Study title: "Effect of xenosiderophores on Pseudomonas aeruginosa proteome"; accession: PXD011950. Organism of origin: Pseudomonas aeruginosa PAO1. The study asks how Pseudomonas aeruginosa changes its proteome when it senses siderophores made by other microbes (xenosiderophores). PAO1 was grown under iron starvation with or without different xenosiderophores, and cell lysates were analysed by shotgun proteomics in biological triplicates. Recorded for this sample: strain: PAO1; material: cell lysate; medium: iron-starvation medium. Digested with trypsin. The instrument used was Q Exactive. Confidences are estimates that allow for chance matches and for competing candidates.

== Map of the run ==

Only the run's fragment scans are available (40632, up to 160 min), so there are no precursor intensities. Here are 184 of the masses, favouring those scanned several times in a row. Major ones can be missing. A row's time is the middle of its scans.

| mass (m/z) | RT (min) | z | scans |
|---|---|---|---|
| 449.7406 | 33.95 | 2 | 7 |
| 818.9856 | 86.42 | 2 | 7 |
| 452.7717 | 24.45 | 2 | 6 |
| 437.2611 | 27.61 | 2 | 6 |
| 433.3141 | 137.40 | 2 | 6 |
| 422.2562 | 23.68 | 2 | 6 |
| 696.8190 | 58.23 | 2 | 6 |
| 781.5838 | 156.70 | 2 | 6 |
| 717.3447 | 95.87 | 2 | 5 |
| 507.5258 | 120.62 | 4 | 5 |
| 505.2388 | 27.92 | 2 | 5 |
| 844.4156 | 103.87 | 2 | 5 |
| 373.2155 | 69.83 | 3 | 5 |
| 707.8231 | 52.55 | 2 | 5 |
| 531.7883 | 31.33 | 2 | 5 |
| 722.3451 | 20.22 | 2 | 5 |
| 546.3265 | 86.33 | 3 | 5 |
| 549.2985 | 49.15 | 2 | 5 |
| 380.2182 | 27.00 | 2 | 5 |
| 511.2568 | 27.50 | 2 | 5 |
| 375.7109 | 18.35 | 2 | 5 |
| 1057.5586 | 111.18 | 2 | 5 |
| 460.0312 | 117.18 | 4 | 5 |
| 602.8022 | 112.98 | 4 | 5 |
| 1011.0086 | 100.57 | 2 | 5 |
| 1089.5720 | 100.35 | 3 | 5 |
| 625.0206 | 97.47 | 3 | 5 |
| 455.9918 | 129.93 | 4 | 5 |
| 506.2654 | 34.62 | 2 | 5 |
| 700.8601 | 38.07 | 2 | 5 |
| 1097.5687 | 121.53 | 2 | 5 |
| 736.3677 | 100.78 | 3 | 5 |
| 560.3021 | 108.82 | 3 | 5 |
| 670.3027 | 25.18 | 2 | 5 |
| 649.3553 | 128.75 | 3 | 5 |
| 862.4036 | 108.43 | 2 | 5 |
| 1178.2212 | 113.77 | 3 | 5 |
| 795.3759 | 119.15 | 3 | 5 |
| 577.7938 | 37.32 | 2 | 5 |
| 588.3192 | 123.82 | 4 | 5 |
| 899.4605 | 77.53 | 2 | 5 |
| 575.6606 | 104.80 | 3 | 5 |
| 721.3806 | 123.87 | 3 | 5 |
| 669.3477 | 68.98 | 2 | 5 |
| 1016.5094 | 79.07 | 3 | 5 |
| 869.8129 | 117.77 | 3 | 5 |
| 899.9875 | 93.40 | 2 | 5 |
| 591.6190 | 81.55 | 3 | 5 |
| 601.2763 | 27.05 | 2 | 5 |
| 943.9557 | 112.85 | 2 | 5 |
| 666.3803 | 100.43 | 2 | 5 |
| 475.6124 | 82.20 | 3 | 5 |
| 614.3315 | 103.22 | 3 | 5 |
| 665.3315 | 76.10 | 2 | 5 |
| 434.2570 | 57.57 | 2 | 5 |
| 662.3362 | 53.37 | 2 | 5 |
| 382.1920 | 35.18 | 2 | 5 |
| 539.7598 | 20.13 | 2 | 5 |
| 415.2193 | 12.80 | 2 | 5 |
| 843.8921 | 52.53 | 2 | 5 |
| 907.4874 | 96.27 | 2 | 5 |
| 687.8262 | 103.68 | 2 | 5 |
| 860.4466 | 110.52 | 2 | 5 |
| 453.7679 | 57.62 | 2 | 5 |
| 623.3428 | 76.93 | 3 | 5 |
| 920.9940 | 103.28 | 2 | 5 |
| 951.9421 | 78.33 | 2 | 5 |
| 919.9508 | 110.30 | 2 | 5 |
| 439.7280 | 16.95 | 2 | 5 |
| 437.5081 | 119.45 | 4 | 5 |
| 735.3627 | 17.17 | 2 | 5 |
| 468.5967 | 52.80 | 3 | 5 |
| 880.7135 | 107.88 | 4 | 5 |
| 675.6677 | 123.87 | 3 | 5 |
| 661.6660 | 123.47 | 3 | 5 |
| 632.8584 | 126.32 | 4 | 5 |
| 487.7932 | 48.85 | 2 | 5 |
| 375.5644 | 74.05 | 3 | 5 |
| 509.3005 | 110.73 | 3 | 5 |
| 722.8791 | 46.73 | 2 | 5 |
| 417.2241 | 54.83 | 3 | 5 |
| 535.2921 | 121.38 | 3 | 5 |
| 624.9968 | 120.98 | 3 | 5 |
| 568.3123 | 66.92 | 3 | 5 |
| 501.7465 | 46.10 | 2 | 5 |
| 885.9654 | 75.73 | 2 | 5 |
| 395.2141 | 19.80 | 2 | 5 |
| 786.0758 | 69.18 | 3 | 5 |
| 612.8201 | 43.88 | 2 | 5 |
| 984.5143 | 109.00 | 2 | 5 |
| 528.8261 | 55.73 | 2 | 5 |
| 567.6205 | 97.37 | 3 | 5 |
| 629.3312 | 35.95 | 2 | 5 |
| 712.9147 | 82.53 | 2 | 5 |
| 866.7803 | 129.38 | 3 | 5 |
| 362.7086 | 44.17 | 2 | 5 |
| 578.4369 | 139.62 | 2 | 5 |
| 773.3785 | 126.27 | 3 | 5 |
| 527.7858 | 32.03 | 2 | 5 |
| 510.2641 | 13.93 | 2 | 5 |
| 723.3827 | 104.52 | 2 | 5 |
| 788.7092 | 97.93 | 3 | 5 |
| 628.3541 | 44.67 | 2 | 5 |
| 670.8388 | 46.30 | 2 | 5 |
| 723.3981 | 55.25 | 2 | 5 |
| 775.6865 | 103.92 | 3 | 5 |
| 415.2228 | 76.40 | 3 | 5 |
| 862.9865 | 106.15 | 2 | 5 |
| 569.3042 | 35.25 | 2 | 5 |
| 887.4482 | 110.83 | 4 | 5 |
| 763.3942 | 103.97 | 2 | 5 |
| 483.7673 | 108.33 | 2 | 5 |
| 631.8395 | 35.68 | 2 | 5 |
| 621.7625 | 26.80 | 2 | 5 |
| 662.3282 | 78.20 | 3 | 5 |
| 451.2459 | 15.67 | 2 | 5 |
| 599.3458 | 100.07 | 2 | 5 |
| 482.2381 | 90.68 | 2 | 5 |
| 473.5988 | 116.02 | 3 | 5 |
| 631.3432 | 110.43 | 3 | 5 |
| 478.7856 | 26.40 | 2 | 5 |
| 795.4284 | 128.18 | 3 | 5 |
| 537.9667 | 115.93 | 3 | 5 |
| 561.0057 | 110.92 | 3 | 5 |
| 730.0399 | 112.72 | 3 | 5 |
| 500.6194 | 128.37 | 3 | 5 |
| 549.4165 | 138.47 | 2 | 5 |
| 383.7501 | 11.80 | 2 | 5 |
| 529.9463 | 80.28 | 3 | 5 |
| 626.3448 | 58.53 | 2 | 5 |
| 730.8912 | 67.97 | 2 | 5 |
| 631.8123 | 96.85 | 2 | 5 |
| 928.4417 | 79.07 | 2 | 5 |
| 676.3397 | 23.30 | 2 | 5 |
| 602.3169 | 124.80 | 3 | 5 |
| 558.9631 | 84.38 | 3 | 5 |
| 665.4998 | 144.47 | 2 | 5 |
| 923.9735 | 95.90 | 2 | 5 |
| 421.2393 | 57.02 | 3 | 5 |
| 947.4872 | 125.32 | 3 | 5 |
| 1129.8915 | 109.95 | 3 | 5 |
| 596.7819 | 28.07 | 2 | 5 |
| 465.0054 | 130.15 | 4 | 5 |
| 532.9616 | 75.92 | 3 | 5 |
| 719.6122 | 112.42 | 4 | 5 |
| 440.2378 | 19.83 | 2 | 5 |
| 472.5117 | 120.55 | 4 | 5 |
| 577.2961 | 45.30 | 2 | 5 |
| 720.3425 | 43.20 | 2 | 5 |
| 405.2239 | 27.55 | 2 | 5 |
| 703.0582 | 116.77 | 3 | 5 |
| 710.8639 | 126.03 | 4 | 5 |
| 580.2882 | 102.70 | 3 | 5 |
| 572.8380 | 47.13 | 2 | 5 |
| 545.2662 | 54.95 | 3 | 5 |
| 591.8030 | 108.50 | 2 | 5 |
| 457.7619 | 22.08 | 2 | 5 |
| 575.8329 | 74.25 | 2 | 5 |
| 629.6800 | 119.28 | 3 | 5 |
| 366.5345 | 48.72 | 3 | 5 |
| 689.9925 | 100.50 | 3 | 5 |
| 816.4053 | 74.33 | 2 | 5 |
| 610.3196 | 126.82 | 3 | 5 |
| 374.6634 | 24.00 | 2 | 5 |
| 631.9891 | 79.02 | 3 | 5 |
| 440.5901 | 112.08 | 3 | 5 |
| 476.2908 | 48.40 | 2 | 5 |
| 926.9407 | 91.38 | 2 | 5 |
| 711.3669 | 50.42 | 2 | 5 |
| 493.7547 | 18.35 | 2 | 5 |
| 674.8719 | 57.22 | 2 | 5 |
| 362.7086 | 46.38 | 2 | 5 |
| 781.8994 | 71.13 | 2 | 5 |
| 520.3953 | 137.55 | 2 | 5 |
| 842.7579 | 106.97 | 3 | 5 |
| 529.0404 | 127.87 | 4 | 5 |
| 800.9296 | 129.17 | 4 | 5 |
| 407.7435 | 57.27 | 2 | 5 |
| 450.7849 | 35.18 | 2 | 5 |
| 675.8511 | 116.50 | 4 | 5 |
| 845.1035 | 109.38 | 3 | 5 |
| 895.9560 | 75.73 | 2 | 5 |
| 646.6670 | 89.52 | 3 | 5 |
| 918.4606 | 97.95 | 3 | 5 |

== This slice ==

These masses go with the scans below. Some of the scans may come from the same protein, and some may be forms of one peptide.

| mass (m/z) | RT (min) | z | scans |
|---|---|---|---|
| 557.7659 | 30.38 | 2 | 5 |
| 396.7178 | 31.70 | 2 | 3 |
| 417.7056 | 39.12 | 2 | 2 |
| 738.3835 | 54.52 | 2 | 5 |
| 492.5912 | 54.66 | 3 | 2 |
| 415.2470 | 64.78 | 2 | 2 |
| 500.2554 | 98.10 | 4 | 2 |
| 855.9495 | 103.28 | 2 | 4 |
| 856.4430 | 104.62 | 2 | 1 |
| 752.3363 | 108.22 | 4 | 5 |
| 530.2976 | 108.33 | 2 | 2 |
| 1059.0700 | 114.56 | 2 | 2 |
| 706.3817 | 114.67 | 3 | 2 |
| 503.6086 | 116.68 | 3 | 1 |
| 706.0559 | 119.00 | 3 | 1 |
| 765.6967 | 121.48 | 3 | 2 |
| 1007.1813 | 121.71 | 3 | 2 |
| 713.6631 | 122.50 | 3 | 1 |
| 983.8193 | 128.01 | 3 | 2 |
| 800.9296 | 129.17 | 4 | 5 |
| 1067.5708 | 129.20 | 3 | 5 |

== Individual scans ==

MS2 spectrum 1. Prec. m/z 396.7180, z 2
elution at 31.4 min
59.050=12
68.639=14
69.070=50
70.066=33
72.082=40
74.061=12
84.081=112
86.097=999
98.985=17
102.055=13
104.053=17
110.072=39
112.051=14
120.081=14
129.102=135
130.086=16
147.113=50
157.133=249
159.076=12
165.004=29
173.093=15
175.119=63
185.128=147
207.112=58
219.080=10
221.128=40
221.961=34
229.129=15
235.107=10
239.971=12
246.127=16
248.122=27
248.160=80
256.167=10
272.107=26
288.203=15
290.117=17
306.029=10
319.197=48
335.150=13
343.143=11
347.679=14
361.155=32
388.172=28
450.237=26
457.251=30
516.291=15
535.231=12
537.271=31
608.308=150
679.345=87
Annotated peaks: y1+ +K (147.11), y2+ +T (248.16), y3+ +A (319.20), y4+ +M (450.24), y5+ +S (537.27), y6+ +A (608.31), y7+ +A (679.35), b2+ +IA (185.13), b3+ +A (256.17), y1-H2O+ (129.10), y1-NH3+ (130.09), a2+ (157.13), AS internal (159.08), AT internal (173.09), SM internal (219.08), ASM-H2O internal (272.11), ASM internal (290.12), AASM internal (361.16), imm T (74.06), imm K-NH3 (84.08), imm L/I (86.10), imm M (104.05)
Hits:
- IAASMATK | 99%
Source protein: Elongation factor G 1 (fusA, Q9HWD2) (or a close relative)

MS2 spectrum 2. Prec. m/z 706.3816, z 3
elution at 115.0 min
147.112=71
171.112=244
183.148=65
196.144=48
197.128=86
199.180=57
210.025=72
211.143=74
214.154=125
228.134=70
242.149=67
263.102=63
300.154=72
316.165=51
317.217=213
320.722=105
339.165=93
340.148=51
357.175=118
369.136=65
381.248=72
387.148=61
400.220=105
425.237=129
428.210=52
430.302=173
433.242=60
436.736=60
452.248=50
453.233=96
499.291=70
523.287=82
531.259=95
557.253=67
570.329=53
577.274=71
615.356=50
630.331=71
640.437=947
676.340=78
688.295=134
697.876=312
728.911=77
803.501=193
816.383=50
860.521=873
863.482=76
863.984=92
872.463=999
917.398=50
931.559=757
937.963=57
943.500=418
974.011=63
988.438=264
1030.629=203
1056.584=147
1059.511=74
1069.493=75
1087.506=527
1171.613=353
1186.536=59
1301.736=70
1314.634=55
Annotated peaks: y1+ +K (147.11), y3+ +GL (317.22), y4+ +I (430.30), y6+ +PL (640.44), y6++ (320.72), y7+ +Y (803.50), y8+ +G (860.52), y9+ +A (931.56), y10+ +V (1030.63), y13+ +N[+0.9840]GV (1301.74), y18++ (974.01), b2+ +GI (171.11), b3+ +E (300.15), b5+ +EQ (557.25), b6+ +M (688.30), b7+ +K (816.38), b9+ +N[+0.9840]G (988.44), b10+ +V (1087.51), b13+ +VAG (1314.63), b10-H2O+ (1069.49), a10+ (1059.51), PL-CO internal (183.15), PL internal (211.14), VAG internal (228.13), PLIG internal (381.25), EEQ internal (387.15), KN[+0.9840]GV internal (400.22)
Hits:
- GIEEQMKN[+0.9840]GVVAGYPLIGLK | 95%
Source protein: Elongation factor G 1 (fusA, Q9HWD2)

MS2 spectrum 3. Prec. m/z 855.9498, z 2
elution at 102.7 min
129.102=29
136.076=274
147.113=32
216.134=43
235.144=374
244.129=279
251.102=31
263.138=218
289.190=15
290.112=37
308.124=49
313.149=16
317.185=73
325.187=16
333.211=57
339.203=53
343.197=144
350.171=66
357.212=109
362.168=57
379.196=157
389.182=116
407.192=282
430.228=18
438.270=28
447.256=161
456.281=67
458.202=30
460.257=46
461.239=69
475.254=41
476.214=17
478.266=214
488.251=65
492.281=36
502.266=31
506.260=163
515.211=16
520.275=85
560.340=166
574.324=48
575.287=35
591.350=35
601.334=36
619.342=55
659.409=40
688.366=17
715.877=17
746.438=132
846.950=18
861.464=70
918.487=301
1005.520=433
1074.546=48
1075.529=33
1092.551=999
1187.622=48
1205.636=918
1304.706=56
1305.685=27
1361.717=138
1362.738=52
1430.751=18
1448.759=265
Annotated peaks: y1+ +K (147.11), y3+ +SV (333.21), y4+ +N (447.26), y5+ +L (560.34), y6+ +V (659.41), y7+ +S (746.44), y8+ +D (861.46), y9+ +G (918.49), y10+ +S (1005.52), y11+ +S (1092.55), y12+ +L (1205.64), y13+ +V (1304.71), y14+ +G (1361.72), y15+ +S (1448.76), b2+ +VY (263.14), b3+ +S (350.17), b4+ +G (407.19), b5+ +V (506.26), b6+ +L (619.34), y1-H2O+ (129.10), y4-NH3+ (430.23), y11-H2O+ (1074.55), y11-NH3+ (1075.53), y12-H2O+ (1187.62), y15-H2O+ (1430.75), y15-H2O++ (715.88), b4-H2O+ (389.18), b5-H2O+ (488.25), b6-H2O+ (601.33), b7-H2O+ (688.37), a2+ (235.14), a4+ (379.20), a5+ (478.27), a6+ (591.35), precursor-H2O++ (846.95), SGV internal (244.13), YS internal (251.10), YSG-H2O internal (290.11), YSG internal (308.12), SGVL internal (357.21), imm Y (136.08)
Hits:
- VYSGVLSSGDSVLNSVK | 99%
Source protein: Elongation factor G 1 (fusA, Q9HWD2)

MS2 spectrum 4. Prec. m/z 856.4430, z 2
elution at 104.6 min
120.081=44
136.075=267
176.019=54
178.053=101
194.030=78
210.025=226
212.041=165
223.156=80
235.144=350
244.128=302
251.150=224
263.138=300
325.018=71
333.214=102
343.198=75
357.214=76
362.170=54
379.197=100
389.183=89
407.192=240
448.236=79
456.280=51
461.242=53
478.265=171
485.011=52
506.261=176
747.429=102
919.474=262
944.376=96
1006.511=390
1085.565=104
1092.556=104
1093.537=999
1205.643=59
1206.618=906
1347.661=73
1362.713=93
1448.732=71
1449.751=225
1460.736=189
Relative to scan 3, the neutral mass is about 0.99 Da heavier. The peaks in common include that scan's b2+, b4+, b5+ and y3+. Shifted by that mass: that scan's y4+ to 448.24, y7+ to 747.43, y9+ to 919.47, y10+ to 1006.51, y11+ to 1093.54.
Annotated peaks: y3+ +SVK (333.21), y4+ +N[+0.9840] (448.24), y7+ +SVL (747.43), y9+ +GD (919.47), y10+ +S (1006.51), y11+ +S (1093.54), y12+ +L (1206.62), y14+ +GV (1362.71), y15+ +S (1449.75), b2+ +VY (263.14), b4+ +SG (407.19), b5+ +V (506.26), b4-H2O+ (389.18), a2+ (235.14), a4+ (379.20), a5+ (478.27), SGV internal (244.13), SGVL internal (357.21), imm Y (136.08)
Hits:
- VYSGVLSSGDSVLN[+0.9840]SVK | 98%
Source protein: Elongation factor G 1 (fusA, Q9HWD2)

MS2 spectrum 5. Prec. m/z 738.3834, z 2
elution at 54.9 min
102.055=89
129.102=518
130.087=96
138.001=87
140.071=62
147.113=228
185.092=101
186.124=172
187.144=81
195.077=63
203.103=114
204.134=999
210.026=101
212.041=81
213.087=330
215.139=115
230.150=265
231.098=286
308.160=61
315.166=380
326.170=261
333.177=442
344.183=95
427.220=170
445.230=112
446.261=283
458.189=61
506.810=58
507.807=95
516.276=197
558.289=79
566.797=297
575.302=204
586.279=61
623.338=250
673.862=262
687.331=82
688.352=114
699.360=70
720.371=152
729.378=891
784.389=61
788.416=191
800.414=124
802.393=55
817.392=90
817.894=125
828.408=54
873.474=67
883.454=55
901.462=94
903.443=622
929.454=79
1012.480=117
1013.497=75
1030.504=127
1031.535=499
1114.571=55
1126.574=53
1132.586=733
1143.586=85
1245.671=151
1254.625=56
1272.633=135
Annotated peaks: y1+ +K (147.11), y2+ +G (204.13), y3+ +E (333.18), y4+ +I (446.26), y5+ +E (575.30), y7+ +NV (788.42), y8+ +D (903.44), y9+ +K (1031.54), y9++ (516.28), y10+ +T (1132.59), y10++ (566.80), y11+ +I (1245.67), y11++ (623.34), y12++ +T (673.86), b2+ +ET (231.10), b3+ +I (344.18), b4+ +T (445.23), b6+ +KD (688.35), b7+ +N (802.39), b8+ +V (901.46), b9+ +E (1030.50), b10+ +I (1143.59), b11+ +E (1272.63), y1-H2O+ (129.10), y1-NH3+ (130.09), y2-H2O+ (186.12), y3-H2O+ (315.17), y10-H2O+ (1114.57), y10-NH3++ (558.29), b2-H2O+ (213.09), b3-H2O+ (326.17), b4-H2O+ (427.22), b7-H2O+ (784.39), b8-H2O+ (883.45), b11-H2O+ (1254.63), a1+ (102.06), a2+ (203.10), a8+ (873.47), precursor-H2O++ (729.38), TI-CO internal (187.14), TI internal (215.14), TK internal (230.15), DNVE internal (458.19)
Hits:
- ETITKDNVEIEGK | 99%
Source protein: Elongation factor G 1 (fusA, Q9HWD2)

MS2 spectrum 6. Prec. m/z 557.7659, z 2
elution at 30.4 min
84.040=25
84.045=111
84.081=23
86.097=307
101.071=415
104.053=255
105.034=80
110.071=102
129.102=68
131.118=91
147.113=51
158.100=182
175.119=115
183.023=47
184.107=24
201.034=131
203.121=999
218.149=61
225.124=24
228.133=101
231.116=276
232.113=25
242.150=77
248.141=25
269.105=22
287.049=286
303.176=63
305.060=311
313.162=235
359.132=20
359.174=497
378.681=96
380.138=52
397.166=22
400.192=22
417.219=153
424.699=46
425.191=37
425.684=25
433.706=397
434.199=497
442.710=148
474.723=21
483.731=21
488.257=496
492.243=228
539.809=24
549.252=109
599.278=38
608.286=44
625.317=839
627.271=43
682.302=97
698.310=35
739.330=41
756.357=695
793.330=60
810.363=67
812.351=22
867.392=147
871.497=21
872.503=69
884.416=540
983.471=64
Annotated peaks: y1+ +R (175.12), y2+ +Q (303.18), y3+ +N (417.22), y4+ +A (488.26), y5+ +H (625.32), y5++ (313.16), y6+ +M (756.36), y6++ (378.68), y7+ +Q (884.42), y7++ (442.71), y8+ +V (983.47), y8++ (492.24), b2+ +MV (231.12), b3+ +Q (359.17), b5+ +MH (627.27), b6+ +A (698.31), b7+ +N (812.35), y3-NH3+ (400.19), y5-NH3+ (608.29), y6-NH3+ (739.33), y7-NH3+ (867.39), y7-NH3++ (434.20), y8-NH3++ (483.73), a2+ (203.12), a5+ (599.28), precursor-NH3++ (549.25), VQ internal (228.13), MH internal (269.11), QMH internal (397.17), imm Q-NH3 (84.05), imm Q (101.07), imm M (104.05), imm H (110.07)
Hits:
- MVQMHANQR | 99%
Source protein: Elongation factor G 1 (fusA, Q9HWD2) (or a close relative)

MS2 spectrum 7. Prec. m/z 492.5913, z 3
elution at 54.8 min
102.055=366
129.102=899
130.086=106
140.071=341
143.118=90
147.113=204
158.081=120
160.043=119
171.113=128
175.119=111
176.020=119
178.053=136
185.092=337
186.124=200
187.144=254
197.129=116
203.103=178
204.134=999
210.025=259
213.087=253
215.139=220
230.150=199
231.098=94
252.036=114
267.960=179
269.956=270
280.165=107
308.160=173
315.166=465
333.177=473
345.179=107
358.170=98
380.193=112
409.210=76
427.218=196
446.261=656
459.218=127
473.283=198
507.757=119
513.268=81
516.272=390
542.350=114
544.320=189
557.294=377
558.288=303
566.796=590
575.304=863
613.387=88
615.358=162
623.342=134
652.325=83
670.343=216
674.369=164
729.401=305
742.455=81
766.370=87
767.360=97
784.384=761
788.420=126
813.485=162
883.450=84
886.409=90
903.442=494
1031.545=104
The same neutral mass as scan 5, at another charge and at about the same time. Shared peaks include that scan's y4+, y5+, y7+, y8+, y9+, y9++, y10++ and y11++.
Annotated peaks: y1+ +K (147.11), y2+ +G (204.13), y3+ +E (333.18), y4+ +I (446.26), y5+ +E (575.30), y6+ +V (674.37), y7+ +N (788.42), y8+ +D (903.44), y9+ +K (1031.55), y9++ (516.27), y10++ +T (566.80), y11++ +I (623.34), b2+ +ET (231.10), y1-H2O+ (129.10), y1-NH3+ (130.09), y2-H2O+ (186.12), y3-H2O+ (315.17), y5-H2O+ (557.29), y8-NH3+ (886.41), y9-NH3++ (507.76), y10-NH3++ (558.29), b2-H2O+ (213.09), b4-H2O+ (427.22), b6-H2O+ (670.34), b7-H2O+ (784.38), b8-H2O+ (883.45), a1+ (102.06), a2+ (203.10), TI-CO internal (187.14), TI-H2O internal (197.13), TI internal (215.14), TK internal (230.15), TKD internal (345.18), KDN internal (358.17), TKDN internal (459.22)
Hits:
- ETITKDNVEIEGK | 99%
Source protein: Elongation factor G 1 (fusA, Q9HWD2)

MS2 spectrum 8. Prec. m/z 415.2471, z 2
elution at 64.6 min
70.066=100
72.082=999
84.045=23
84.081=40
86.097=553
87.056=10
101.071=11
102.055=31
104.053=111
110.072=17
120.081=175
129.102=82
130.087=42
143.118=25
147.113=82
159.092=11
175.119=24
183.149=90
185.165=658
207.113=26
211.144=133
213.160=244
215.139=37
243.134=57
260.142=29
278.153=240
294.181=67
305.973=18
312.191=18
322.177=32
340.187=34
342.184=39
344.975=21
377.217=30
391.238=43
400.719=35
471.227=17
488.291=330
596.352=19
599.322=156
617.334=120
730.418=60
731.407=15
Annotated peaks: y1+ +K (147.11), y2+ +M (278.15), y3+ +I (391.24), y4+ +P (488.29), y5+ +E (617.33), y6+ +L (730.42), b2+ +VL (213.16), y1-H2O+ (129.10), y1-NH3+ (130.09), y2-H2O+ (260.14), y5-H2O+ (599.32), a2+ (185.17), PI-CO internal (183.15), PI internal (211.14), LE-CO internal (215.14), LE internal (243.13), LEP-H2O internal (322.18), LEP internal (340.19), PIM internal (342.18), EPIM internal (471.23), imm P (70.07), imm V (72.08), imm E-H2O (84.05), imm K-NH3 (84.08), imm L/I (86.10), imm E (102.06), imm M (104.05)
Hits:
- VLEPIMK | 99%
Source protein: Elongation factor G 1 (fusA, Q9HWD2)

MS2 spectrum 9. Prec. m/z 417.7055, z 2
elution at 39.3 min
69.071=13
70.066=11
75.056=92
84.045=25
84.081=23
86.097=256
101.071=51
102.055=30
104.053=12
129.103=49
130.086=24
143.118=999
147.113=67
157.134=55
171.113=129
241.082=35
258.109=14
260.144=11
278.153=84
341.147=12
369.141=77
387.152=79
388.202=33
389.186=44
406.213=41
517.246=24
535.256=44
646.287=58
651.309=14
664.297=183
Annotated peaks: y1+ +K (147.11), y2+ +M (278.15), y3+ +Q (406.21), y4+ +E (535.26), y5+ +E (664.30), b2+ +GI (171.11), y1-H2O+ (129.10), y1-NH3+ (130.09), y2-H2O+ (260.14), y3-H2O+ (388.20), y4-H2O+ (517.25), y5-H2O+ (646.29), a2+ (143.12), EQ internal (258.11), EEQ-H2O internal (369.14), EEQ internal (387.15), imm E-H2O (84.05), imm K-NH3 (84.08), imm L/I (86.10), imm Q (101.07), imm E (102.06), imm M (104.05)
Hits:
- GIEEQMK | 99%
Source protein: Elongation factor G 1 (fusA, Q9HWD2)

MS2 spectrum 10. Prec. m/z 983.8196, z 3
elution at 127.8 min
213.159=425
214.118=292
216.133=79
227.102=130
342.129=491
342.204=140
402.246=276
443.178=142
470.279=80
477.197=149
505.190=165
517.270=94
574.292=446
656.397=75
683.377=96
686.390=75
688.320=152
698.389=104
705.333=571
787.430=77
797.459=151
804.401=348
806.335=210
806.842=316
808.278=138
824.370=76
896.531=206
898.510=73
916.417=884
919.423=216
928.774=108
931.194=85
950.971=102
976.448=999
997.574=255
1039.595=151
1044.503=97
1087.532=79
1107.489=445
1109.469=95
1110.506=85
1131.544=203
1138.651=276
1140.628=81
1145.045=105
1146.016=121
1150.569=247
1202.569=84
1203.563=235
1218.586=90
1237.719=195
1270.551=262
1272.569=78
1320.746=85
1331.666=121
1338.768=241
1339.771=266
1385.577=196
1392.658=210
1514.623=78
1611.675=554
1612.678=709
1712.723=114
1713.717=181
Annotated peaks: y3+ +LNR (402.25), y4+ +D (517.27), y5+ +G (574.29), y6+ +M (705.33), y7+ +V (804.40), y8+ +D (919.42), y9+ +G (976.45), y10+ +M (1107.49), y11+ +Y (1270.55), y12+ +D (1385.58), y13+ +E (1514.62), y14+ +P (1611.68), y14++ (806.34), y15+ +T (1712.72), b2+ +VL (213.16), b3+ +E (342.20), b6+ +PIM (683.38), b10+ (1138.65), b11+ +V (1237.72), b12+ +T (1338.77), b12-H2O+ (1320.75), EP internal (227.10), PED internal (342.13), TPED internal (443.18), PIMK internal (470.28), PEDY internal (505.19), PIMKVE internal (698.39), y14++ isotope (806.84), b12+ isotope (1339.77), y14+ isotope (1612.68), y15+ isotope (1713.72)
Hits:
- VLEPIMKVEVVTPEDYMGDVMGDLNR | 99%
Source protein: Elongation factor G 1 (fusA, Q9HWD2)

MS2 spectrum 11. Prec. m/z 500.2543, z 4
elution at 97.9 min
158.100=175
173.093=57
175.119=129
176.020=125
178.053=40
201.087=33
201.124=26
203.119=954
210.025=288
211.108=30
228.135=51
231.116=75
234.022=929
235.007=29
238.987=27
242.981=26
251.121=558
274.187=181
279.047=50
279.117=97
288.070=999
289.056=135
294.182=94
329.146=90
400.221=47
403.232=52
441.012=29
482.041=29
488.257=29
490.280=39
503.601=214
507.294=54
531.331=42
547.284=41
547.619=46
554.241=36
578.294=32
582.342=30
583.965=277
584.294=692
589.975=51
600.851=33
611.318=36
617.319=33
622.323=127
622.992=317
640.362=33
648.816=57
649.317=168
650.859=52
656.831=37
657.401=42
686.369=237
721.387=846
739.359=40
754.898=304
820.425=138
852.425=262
Relative to scan 6, the neutral mass is about 883.47 Da heavier. Shared peaks include scan 6's b2+ and y1+. Moved by the same mass, divided by the ion's charge: scan 6's y5++ to 754.90 (y12++ here), y6++ to 820.43 (y13++ here).
Annotated peaks: y1+ +R (175.12), y2+ +V (274.19), y3+ +E (403.23), y4+ +K (531.33), y10++ (650.86), y11++ +A (686.37), y12++ +H (754.90), y12+++ (503.60), y13++ +M (820.43), y13+++ (547.28), y14+++ +Q (589.98), y15+++ +V (622.99), b2+ +MV (231.12), a2+ (203.12), y13+++ isotope (547.62)
Hits:
- MVQMHANQREEIKEVR | 99%
Source protein: Elongation factor G 1 (fusA, Q9HWD2)

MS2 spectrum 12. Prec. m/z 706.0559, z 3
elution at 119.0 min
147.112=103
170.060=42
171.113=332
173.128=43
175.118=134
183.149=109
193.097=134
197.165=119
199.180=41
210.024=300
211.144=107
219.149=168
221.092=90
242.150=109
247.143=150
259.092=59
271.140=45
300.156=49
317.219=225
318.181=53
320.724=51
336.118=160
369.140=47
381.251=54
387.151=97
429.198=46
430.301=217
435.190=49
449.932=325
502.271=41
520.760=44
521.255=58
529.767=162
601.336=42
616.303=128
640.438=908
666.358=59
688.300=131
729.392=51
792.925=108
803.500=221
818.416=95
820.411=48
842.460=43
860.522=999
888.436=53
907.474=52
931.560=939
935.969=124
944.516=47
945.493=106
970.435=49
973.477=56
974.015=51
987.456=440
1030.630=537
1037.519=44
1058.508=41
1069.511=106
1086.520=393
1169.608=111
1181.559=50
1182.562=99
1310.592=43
Compared with scan 2, the neutral mass is about 0.98 Da lighter. Shared peaks include that scan's y3+, y4+, y6+, y6++, y7+, y8+, y9+ and y10+. Moved by the same mass: that scan's b9+ to 987.46, b10+ to 1086.52.
Annotated peaks: y1+ +K (147.11), y3+ +GL (317.22), y4+ +I (430.30), y6+ +PL (640.44), y6++ (320.72), y7+ +Y (803.50), y8+ +G (860.52), y9+ +A (931.56), y10+ +V (1030.63), b2+ +GI (171.11), b3+ +E (300.16), b4+ +E (429.20), b6+ +QM (688.30), b9+ +KNG (987.46), b10+ +V (1086.52), b9-NH3+ (970.44), b10-NH3+ (1069.51), PL-CO internal (183.15), GY-CO internal (193.10), PL internal (211.14), GY internal (221.09), EE internal (259.09), NGV internal (271.14), EEQ-H2O internal (369.14), PLIG internal (381.25), EEQ internal (387.15)
Hits:
- GIEEQMKNGVVAGYPLIGLK | 99%
Source protein: Elongation factor G 1 (fusA, Q9HWD2)

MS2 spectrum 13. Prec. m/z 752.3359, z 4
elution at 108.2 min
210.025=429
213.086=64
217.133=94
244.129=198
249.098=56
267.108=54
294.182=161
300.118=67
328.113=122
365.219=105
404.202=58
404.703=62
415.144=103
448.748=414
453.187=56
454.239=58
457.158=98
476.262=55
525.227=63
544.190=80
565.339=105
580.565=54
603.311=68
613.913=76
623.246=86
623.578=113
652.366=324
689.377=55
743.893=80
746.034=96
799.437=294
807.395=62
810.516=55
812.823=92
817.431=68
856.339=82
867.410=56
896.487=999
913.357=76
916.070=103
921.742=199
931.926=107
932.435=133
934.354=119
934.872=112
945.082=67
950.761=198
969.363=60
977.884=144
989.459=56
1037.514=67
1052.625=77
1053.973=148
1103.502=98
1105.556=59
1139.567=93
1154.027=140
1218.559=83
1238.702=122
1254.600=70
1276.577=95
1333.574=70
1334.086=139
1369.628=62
Annotated peaks: y2+ +FK (294.18), y3+ +A (365.22), y5+ +SL (565.34), y6+ +S (652.37), y7+ +F (799.44), y8+ +P (896.49), y8++ (448.75), y10+ +NE (1139.57), y11+ +D (1254.60), y12+ +D (1369.63), y15++ +RHA (867.41), y16++ +E (931.93), y17++ +D (989.46), y18++ +E (1053.97), y19++ +V (1103.50), y20++ +T (1154.03), y21++ +E (1218.56), y23++ +DD (1333.57), y24+++ +P (921.74), y25+++ +S (950.76), b3+ +GVS (244.13), b17+++ (623.25), PD internal (213.09), SPD internal (300.12), PDD internal (328.11), SPDD internal (415.14), PDDE internal (457.16), PFSSLA internal (603.31), b17+++ isotope (623.58), y16++ isotope (932.44), y23++ isotope (1334.09)
Hits:
- GVSPDDETVEDERHADDNEPFSSLAFK | 99%
Source protein: Elongation factor G 1 (fusA, Q9HWD2)

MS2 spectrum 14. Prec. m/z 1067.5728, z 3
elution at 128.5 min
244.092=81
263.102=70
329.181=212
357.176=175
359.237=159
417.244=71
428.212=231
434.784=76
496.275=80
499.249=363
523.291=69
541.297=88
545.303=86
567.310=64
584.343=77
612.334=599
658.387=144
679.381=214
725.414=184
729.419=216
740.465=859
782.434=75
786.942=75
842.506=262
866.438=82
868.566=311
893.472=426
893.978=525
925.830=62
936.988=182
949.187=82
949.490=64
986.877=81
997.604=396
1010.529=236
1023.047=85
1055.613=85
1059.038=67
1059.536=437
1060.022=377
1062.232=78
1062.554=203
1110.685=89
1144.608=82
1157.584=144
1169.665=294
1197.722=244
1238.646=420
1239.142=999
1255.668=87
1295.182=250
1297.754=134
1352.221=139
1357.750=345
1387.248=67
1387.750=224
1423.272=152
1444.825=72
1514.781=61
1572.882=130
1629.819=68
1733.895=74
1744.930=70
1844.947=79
Annotated peaks: y3+ +LER (417.24), y6+ +PII (740.47), y7+ +K (868.57), y7++ (434.78), y8+ +E (997.60), y9+ +I (1110.69), y10+ +S (1197.72), y11+ +C[+57.0215] (1357.75), y11++ (679.38), y18++ (1023.05), y20++ +KD (1144.61), y22++ +GM (1238.65), y23++ +I (1295.18), y25++ +AL (1387.25), b3+ +AGD (244.09), b4+ +I (357.18), b5+ +A (428.21), b6+ +A (499.25), b7+ +L (612.33), b8+ +I (725.41), b9+ +G (782.43), b13+ (1255.67), b16+ +TTG (1514.78), b17+ +D (1629.82), a4+ (329.18), a7+ (584.34), y22++ isotope (1239.14)
Hits:
- AGDIAALIGMKDVTTGDTLC[+57.0215]SIEKPIILER | 99%
Source protein: Elongation factor G 1 (fusA, Q9HWD2)

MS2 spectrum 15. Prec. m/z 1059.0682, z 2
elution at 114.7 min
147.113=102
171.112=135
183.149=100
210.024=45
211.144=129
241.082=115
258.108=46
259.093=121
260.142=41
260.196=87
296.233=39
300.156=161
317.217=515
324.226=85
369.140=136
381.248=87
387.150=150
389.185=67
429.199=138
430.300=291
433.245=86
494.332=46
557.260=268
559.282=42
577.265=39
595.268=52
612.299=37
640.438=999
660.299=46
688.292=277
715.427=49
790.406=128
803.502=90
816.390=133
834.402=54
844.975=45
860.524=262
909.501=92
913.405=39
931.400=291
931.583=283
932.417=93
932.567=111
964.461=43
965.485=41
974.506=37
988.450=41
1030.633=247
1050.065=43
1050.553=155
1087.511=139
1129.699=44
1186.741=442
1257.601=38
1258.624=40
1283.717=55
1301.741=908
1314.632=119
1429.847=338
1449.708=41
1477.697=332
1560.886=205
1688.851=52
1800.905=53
Same neutral mass as scan 2, in a different charge state and at about the same time. The peaks in common include that scan's y1+, y3+, y4+, y6+, y7+, y8+, y10+ and y13+.
Annotated peaks: y1+ +K (147.11), y2+ +L (260.20), y3+ +G (317.22), y4+ +I (430.30), y6+ +PL (640.44), y7+ +Y (803.50), y8+ +G (860.52), y10+ +VA (1030.63), y11+ +V (1129.70), y12+ +G (1186.74), y13+ +N[+0.9840] (1301.74), y14+ +K (1429.85), y14++ (715.43), y15+ +M (1560.89), y16++ +Q (844.98), y17++ +E (909.50), b2+ +GI (171.11), b3+ +E (300.16), b4+ +E (429.20), b5+ +Q (557.26), b6+ +M (688.29), b7+ +K (816.39), b9+ +N[+0.9840]G (988.45), b10+ +V (1087.51), b12+ +VA (1257.60), b13+ +G (1314.63), b14+ +Y (1477.70), b17+ +PLI (1800.91), y18-NH3++ (965.49), b8-H2O+ (913.41), a6+ (660.30), a14+ (1449.71), precursor-H2O++ (1050.07), precursor-NH3++ (1050.55), PL-CO internal (183.15), PL internal (211.14), EE-H2O internal (241.08), EQ internal (258.11), EE internal (259.09), MK internal (260.14), PLI internal (324.23), EEQ-H2O internal (369.14), PLIG internal (381.25), EEQ internal (387.15), AGYP internal (389.19), PLIGL internal (494.33)
Hits:
- GIEEQMKN[+0.9840]GVVAGYPLIGLK | 95%
Source protein: Elongation factor G 1 (fusA, Q9HWD2)

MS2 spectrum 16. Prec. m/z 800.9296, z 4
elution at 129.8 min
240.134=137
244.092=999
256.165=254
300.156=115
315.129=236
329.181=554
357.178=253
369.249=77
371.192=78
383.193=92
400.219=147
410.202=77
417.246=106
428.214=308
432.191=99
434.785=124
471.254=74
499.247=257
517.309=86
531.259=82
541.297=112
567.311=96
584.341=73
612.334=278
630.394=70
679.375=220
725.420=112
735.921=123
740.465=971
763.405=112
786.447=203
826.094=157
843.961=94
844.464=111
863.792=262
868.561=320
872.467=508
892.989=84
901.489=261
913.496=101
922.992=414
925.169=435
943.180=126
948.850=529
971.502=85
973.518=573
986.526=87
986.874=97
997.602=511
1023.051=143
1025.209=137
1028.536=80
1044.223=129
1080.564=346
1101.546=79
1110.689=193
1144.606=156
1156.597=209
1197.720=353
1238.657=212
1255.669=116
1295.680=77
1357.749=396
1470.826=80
The same neutral mass as scan 14, in a different charge state. Shared peaks include that scan's y8+, y9+, y10+, y11+, y11++, y18++, y20++ and y22++.
Annotated peaks: y3+ +LER (417.25), y6+ +PII (740.47), y7+ +K (868.56), y7++ (434.79), y8+ +E (997.60), y9+ +I (1110.69), y10+ +S (1197.72), y11+ +C[+57.0215] (1357.75), y11++ (679.38), y12+ +L (1470.83), y12++ (735.92), y13++ +T (786.45), y14++ +D (843.96), y15++ +G (872.47), y16++ +T (922.99), y17++ +T (973.52), y18++ +V (1023.05), y19++ +D (1080.56), y20++ +K (1144.61), y20+++ (763.41), y22++ +GM (1238.66), y22+++ (826.09), y23+++ +I (863.79), y24+++ +L (901.49), y25+++ +A (925.17), y26+++ +A (948.85), y27+++ +I (986.53), b3+ +AGD (244.09), b4+ +I (357.18), b5+ +A (428.21), b6+ +A (499.25), b7+ +L (612.33), b8+ +I (725.42), b12+ (1156.60), b13+ +V (1255.67), y3-NH3+ (400.22), b5-H2O+ (410.20), a4+ (329.18), a6+ (471.25), a7+ (584.34), IAA internal (256.17), DIA internal (300.16), IAAL internal (369.25), DIAA internal (371.19), GMKD internal (432.19), y14++ isotope (844.46)
Hits:
- AGDIAALIGMKDVTTGDTLC[+57.0215]SIEKPIILER | 99%
Source protein: Elongation factor G 1 (fusA, Q9HWD2)

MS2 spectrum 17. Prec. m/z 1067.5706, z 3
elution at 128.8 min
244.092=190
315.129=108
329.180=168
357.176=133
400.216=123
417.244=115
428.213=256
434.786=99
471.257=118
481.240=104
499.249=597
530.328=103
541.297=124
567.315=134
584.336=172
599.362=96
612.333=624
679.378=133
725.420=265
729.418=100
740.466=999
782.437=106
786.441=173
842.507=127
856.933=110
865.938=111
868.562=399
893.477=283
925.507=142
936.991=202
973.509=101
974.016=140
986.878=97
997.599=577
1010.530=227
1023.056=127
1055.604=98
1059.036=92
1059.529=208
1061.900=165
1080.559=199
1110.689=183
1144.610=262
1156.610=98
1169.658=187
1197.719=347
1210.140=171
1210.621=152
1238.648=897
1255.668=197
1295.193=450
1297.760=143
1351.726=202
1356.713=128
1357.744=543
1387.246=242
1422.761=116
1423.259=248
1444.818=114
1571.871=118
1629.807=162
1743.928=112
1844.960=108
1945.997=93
Same neutral mass as scan 16, in a different charge state. Shared peaks include scan 16's y11+, y11++, y13++, y17++, y18++, y19++, y20++ and y22++.
Annotated peaks: y3+ +LER (417.24), y4+ +I (530.33), y6+ +PI (740.47), y7+ +K (868.56), y7++ (434.79), y8+ +E (997.60), y9+ +I (1110.69), y10+ +S (1197.72), y10++ (599.36), y11+ +C[+57.0215] (1357.74), y11++ (679.38), y13+ +TL (1571.87), y13++ (786.44), y15+ +GD (1743.93), y16+ +T (1844.96), y17+ +T (1946.00), y17++ (973.51), y18++ +V (1023.06), y19++ +D (1080.56), y20++ +K (1144.61), y21++ +M (1210.14), y22++ +G (1238.65), y23++ +I (1295.19), y24++ +L (1351.73), y25++ +A (1387.25), y26++ +A (1422.76), b3+ +AGD (244.09), b4+ +I (357.18), b5+ +A (428.21), b6+ +A (499.25), b7+ +L (612.33), b8+ +I (725.42), b9+ +G (782.44), b12+ +MKD (1156.61), b13+ +V (1255.67), b14+ +T (1356.71), b17+ +TGD (1629.81), b18++ +T (865.94), y3-NH3+ (400.22), b6-H2O+ (481.24), b18-H2O++ (856.93), a4+ (329.18), a6+ (471.26), a7+ (584.34), precursor-NH3+++ (1061.90), y17++ isotope (974.02), y26++ isotope (1423.26)
Hits:
- AGDIAALIGMKDVTTGDTLC[+57.0215]SIEKPIILER | 99%
Source protein: Elongation factor G 1 (fusA, Q9HWD2)

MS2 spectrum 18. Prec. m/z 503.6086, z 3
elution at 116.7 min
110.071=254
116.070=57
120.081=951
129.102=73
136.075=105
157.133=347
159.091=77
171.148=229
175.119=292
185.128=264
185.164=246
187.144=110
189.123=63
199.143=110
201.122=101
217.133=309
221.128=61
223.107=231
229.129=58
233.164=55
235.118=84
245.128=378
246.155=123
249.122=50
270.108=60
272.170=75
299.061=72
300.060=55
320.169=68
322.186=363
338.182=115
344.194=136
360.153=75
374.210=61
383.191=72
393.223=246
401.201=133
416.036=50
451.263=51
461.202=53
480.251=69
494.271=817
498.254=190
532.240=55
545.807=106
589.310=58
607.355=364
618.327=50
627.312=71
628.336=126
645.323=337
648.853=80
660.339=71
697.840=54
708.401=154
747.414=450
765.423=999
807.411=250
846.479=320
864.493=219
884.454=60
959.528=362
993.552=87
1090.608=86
Annotated peaks: y1+ +R (175.12), y2+ +A (246.16), y3+ +F (393.22), y4+ +T (494.27), y5+ +L (607.36), y6+ +T (708.40), y7+ +G (765.42), y8+ +V (864.49), b2+ +IA (185.13), b4+ +TD (401.20), b5+ +P (498.25), b6+ +F (645.32), y2-NH3+ (229.13), y7-H2O+ (747.41), y7-H2O++ (374.21), y8-H2O+ (846.48), y9-H2O+ (993.55), y10-H2O+ (1090.61), y10-H2O++ (545.81), b4-H2O+ (383.19), b6-H2O+ (627.31), b9-H2O+ (884.45), a2+ (157.13), PF-CO internal (217.13), TF-CO internal (221.13), PF internal (245.13), TF internal (249.12), PFV internal (344.19), DPF internal (360.15), TDPF internal (461.20), imm F (120.08)
Hits:
- IATDPFVGTLTFAR | 99%
Source protein: Elongation factor G 1 (fusA, Q9HWD2) (or a close relative)

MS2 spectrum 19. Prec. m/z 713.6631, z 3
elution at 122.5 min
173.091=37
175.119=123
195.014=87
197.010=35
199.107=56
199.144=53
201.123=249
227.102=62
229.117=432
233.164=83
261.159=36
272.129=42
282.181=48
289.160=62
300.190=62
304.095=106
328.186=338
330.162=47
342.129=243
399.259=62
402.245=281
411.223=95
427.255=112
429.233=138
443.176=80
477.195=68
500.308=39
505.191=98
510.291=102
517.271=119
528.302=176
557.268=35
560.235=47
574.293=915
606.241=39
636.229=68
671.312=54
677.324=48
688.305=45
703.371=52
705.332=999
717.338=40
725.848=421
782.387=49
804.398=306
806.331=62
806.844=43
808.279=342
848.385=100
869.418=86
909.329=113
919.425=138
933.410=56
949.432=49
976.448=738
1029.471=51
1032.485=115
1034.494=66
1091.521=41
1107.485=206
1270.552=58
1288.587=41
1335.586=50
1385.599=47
Against scan 10, the neutral mass is about 810.47 Da lighter. Shared peaks include that scan's y5+, y6+, y7+, y8+, y9+, y10+, y11+ and y14++. Moved by the same mass: that scan's b10+ to 328.19 (b3+ here), b11+ to 427.26 (b4+ here), b12+ to 528.30 (b5+ here).
Annotated peaks: y1+ +R (175.12), y2+ +N (289.16), y3+ +L (402.25), y4+ +D (517.27), y5+ +G (574.29), y6+ +M (705.33), y7+ +V (804.40), y8+ +D (919.43), y9+ +G (976.45), y10+ +M (1107.49), y11+ +Y (1270.55), y14++ +PED (806.33), b2+ +VE (229.12), b3+ +V (328.19), b4+ +V (427.26), b5+ +T (528.30), b8+ +PED (869.42), b9+ +Y (1032.49), b12+ +MGD (1335.59), y5-NH3+ (557.27), y6-NH3+ (688.31), b5-H2O+ (510.29), a2+ (201.12), a3+ (300.19), a4+ (399.26), a5+ (500.31), TP internal (199.11), VV internal (199.14), PE internal (227.10), MGD internal (304.10), PED internal (342.13), EVVT internal (429.23), TPED internal (443.18), PEDY internal (505.19), PEDYM internal (636.23)
Hits:
- VEVVTPEDYMGDVMGDLNR | 99%
Source protein: Elongation factor G 1 (fusA, Q9HWD2) (or a close relative)

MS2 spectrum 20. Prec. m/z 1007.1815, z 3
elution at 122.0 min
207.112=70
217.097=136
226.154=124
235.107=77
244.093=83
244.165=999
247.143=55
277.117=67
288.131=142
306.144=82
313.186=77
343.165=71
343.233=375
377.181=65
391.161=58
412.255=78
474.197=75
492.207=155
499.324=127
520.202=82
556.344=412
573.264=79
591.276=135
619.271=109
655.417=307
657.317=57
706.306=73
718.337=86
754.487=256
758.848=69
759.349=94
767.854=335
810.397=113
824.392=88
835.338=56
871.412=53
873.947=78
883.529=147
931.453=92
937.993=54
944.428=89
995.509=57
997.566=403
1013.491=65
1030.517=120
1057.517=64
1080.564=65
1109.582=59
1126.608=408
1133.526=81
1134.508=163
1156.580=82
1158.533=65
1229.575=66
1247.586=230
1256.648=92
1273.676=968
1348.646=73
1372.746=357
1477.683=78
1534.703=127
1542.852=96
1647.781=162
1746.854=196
Annotated peaks: y2+ +PK (244.17), y3+ +V (343.23), y5+ +GV (499.32), y6+ +G (556.34), y7+ +V (655.42), y8+ +V (754.49), y9+ +E (883.53), y10+ +N (997.57), y11+ +E (1126.61), y12+ +F (1273.68), y13+ +V (1372.75), y15+ +GL (1542.85), b2+ +FS (235.11), b3+ +A (306.14), b4+ +A (377.18), b5+ +D (492.21), b6+ +V (591.28), b7+ +D (706.31), b8+ +E (835.34), b11+ +KGN (1134.51), b12+ +I (1247.59), b13+ +T (1348.65), b14+ +E (1477.68), b15+ +G (1534.70), b15++ (767.85), b16+ +L (1647.78), b16++ (824.39), b17+ +V (1746.85), b21++ (1133.53), y2-H2O+ (226.15), y11-NH3+ (1109.58), y12-NH3+ (1256.65), b2-H2O+ (217.10), b3-H2O+ (288.13), b5-H2O+ (474.20), b6-H2O+ (573.26), b12-H2O+ (1229.58), b15-H2O++ (758.85), a2+ (207.11), EN internal (244.09), VF internal (247.14), FE internal (277.12), VVGG internal (313.19), FEN internal (391.16), FENE internal (520.20), b15-H2O++ isotope (759.35)
Hits:
- FSAADVDEKGNITEGLVFENEVVGGVVPK | 99%
Source protein: Elongation factor G 1 (fusA, Q9HWD2)

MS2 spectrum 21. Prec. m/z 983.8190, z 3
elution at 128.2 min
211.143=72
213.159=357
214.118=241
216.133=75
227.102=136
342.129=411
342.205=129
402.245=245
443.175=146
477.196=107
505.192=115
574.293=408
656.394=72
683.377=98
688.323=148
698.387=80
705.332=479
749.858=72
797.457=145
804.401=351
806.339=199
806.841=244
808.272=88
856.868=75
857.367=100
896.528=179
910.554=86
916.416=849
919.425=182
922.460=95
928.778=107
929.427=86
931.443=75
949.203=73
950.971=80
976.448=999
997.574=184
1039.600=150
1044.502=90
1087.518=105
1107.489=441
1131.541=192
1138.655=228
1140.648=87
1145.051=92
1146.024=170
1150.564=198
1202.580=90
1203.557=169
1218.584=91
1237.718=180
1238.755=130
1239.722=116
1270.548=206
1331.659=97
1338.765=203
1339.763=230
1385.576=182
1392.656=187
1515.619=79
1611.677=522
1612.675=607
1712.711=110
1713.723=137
The same precursor as scan 10 and at about the same time. The peaks in common include scan 10's y8+, y9+, y10+, y11+, y12+, y14+, y14++ and y15+.
Annotated peaks: y3+ +LNR (402.25), y5+ +GD (574.29), y6+ +M (705.33), y7+ +V (804.40), y8+ +D (919.43), y9+ +G (976.45), y10+ +M (1107.49), y11+ +Y (1270.55), y12+ +D (1385.58), y14+ +PE (1611.68), y14++ (806.34), y15+ +T (1712.71), y15++ (856.87), b2+ +VL (213.16), b3+ +E (342.21), b6+ +PIM (683.38), b10+ (1138.66), b11+ +V (1237.72), b12+ +T (1338.77), PI internal (211.14), EP internal (227.10), PED internal (342.13), TPED internal (443.18), PEDY internal (505.19), PIMKVE internal (698.39), y14++ isotope (806.84), y15++ isotope (857.37), b12+ isotope (1339.76), y14+ isotope (1612.68), y15+ isotope (1713.72)
Hits:
- VLEPIMKVEVVTPEDYMGDVMGDLNR | 99%
Source protein: Elongation factor G 1 (fusA, Q9HWD2)

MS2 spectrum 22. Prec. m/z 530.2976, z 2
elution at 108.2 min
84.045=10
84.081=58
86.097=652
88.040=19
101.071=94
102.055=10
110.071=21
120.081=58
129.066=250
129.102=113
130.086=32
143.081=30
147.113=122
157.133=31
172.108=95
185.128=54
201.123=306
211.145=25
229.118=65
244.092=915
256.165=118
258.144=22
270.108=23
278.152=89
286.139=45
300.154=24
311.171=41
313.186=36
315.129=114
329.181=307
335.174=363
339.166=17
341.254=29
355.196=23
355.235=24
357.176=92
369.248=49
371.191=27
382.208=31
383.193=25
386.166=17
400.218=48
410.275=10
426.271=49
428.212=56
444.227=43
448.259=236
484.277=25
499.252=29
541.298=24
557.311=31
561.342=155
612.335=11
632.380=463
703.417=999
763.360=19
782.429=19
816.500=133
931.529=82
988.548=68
Against scan 16, this peptide measures about 2141.11 Da lighter. Shared peaks include scan 16's b3+, b4+, b5+, b6+ and b7+.
Annotated peaks: y1+ +K (147.11), y2+ +M (278.15), y3+ +G (335.17), y4+ +I (448.26), y5+ +L (561.34), y6+ +A (632.38), y7+ +A (703.42), y8+ +I (816.50), y9+ +D (931.53), y10+ +G (988.55), b2+ +AG (129.07), b3+ +D (244.09), b4+ +I (357.18), b5+ +A (428.21), b6+ +A (499.25), b7+ +L (612.34), y1-H2O+ (129.10), y1-NH3+ (130.09), b4-H2O+ (339.17), a2+ (101.07), a4+ (329.18), a5+ (400.22), AA internal (143.08), IA-CO internal (157.13), IA internal (185.13), DI-CO internal (201.12), DI internal (229.12), IAA internal (256.17), GDI internal (286.14), DIA internal (300.15), ALIG internal (355.24), IAAL internal (369.25), DIAA internal (371.19), imm K-NH3 (84.08), imm L/I (86.10), imm D (88.04)
Hits:
- AGDIAALIGMK | 99%
Source protein: Elongation factor G 1 (fusA, Q9HWD2) (or a close relative)

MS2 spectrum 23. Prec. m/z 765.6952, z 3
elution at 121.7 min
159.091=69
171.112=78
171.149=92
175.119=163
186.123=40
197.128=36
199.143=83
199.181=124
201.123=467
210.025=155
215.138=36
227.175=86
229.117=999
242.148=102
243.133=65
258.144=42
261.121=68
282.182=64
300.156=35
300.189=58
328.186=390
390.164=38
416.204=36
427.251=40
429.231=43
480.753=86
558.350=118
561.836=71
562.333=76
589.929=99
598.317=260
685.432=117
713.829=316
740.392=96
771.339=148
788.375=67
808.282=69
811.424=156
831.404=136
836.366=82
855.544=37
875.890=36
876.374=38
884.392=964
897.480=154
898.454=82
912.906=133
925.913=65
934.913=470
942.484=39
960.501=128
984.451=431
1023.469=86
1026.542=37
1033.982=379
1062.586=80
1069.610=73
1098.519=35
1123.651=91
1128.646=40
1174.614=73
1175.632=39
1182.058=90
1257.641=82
Against scan 19, the neutral mass is about 156.10 Da heavier. The peaks in common include that scan's b2+, b3+, b4+ and y1+. Moved by the same mass, divided by the ion's charge: that scan's y3+ to 558.35 (y4+ here), y7+ to 960.50 (y8+ here), y14++ to 884.39 (y15++ here).
Annotated peaks: y1+ +R (175.12), y4+ +LNR (558.35), y8+ (960.50), y8++ (480.75), y12++ (713.83), y13++ +D (771.34), y15++ +PE (884.39), y16++ +T (934.91), y17++ +V (984.45), y18++ +V (1033.98), b2+ +VE (229.12), b3+ +V (328.19), b4+ +V (427.25), y8-H2O+ (942.48), y16-H2O++ (925.91), a2+ (201.12), a3+ (300.19), VV-CO internal (171.15), VV internal (199.14), EVVT internal (429.23)
Hits:
- VEVVTPEDYMGDVMGDLNRR | 99%
Source protein: Elongation factor G 1 (fusA, Q9HWD2) (or a close relative)

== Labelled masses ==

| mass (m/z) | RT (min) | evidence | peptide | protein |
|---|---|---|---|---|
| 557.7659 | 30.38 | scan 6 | MVQMHANQR | fusA (or a close relative) |
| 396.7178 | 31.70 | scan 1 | IAASMATK | fusA (or a close relative) |
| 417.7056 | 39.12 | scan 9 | GIEEQMK | fusA |
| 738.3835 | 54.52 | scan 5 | ETITKDNVEIEGK | fusA |
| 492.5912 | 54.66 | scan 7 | ETITKDNVEIEGK | fusA |
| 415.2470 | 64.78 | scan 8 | VLEPIMK | fusA |
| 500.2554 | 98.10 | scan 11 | MVQMHANQREEIKEVR | fusA |
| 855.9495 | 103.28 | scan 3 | VYSGVLSSGDSVLNSVK | fusA |
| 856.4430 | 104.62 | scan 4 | VYSGVLSSGDSVLN[+0.9840]SVK | fusA |
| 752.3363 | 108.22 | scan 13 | GVSPDDETVEDERHADDNEPFSSLAFK | fusA |
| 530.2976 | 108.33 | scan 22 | AGDIAALIGMK | fusA (or a close relative) |
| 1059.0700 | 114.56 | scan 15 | GIEEQMKN[+0.9840]GVVAGYPLIGLK | fusA |
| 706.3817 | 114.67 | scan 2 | GIEEQMKN[+0.9840]GVVAGYPLIGLK | fusA |
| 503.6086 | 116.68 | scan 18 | IATDPFVGTLTFAR | fusA (or a close relative) |
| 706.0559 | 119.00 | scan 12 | GIEEQMKNGVVAGYPLIGLK | fusA |
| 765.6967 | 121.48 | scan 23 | VEVVTPEDYMGDVMGDLNRR | fusA (or a close relative) |
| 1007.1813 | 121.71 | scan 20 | FSAADVDEKGNITEGLVFENEVVGGVVPK | fusA |
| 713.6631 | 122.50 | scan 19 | VEVVTPEDYMGDVMGDLNR | fusA (or a close relative) |
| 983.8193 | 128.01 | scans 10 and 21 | VLEPIMKVEVVTPEDYMGDVMGDLNR | fusA |
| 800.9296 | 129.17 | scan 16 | AGDIAALIGMKDVTTGDTLC[+57.0215]SIEKPIILER | fusA |
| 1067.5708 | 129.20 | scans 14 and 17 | AGDIAALIGMKDVTTGDTLC[+57.0215]SIEKPIILER | fusA |

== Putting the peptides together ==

- Scans 1, 2, 3, 4, 5, 6, 7, 8, 9, 10, 11, 12, 13, 14, 15, 16, 17, 18, 19, 20, 21, 22 and 23: 16 peptides of Elongation factor G 1 (fusA, Q9HWD2). These scans cover residues 297-354, 363-408, 492-504, 522-550, 559-578, 598-605 and 615-641 of its 706 residues. 6 of the peptides could also come from a close relative.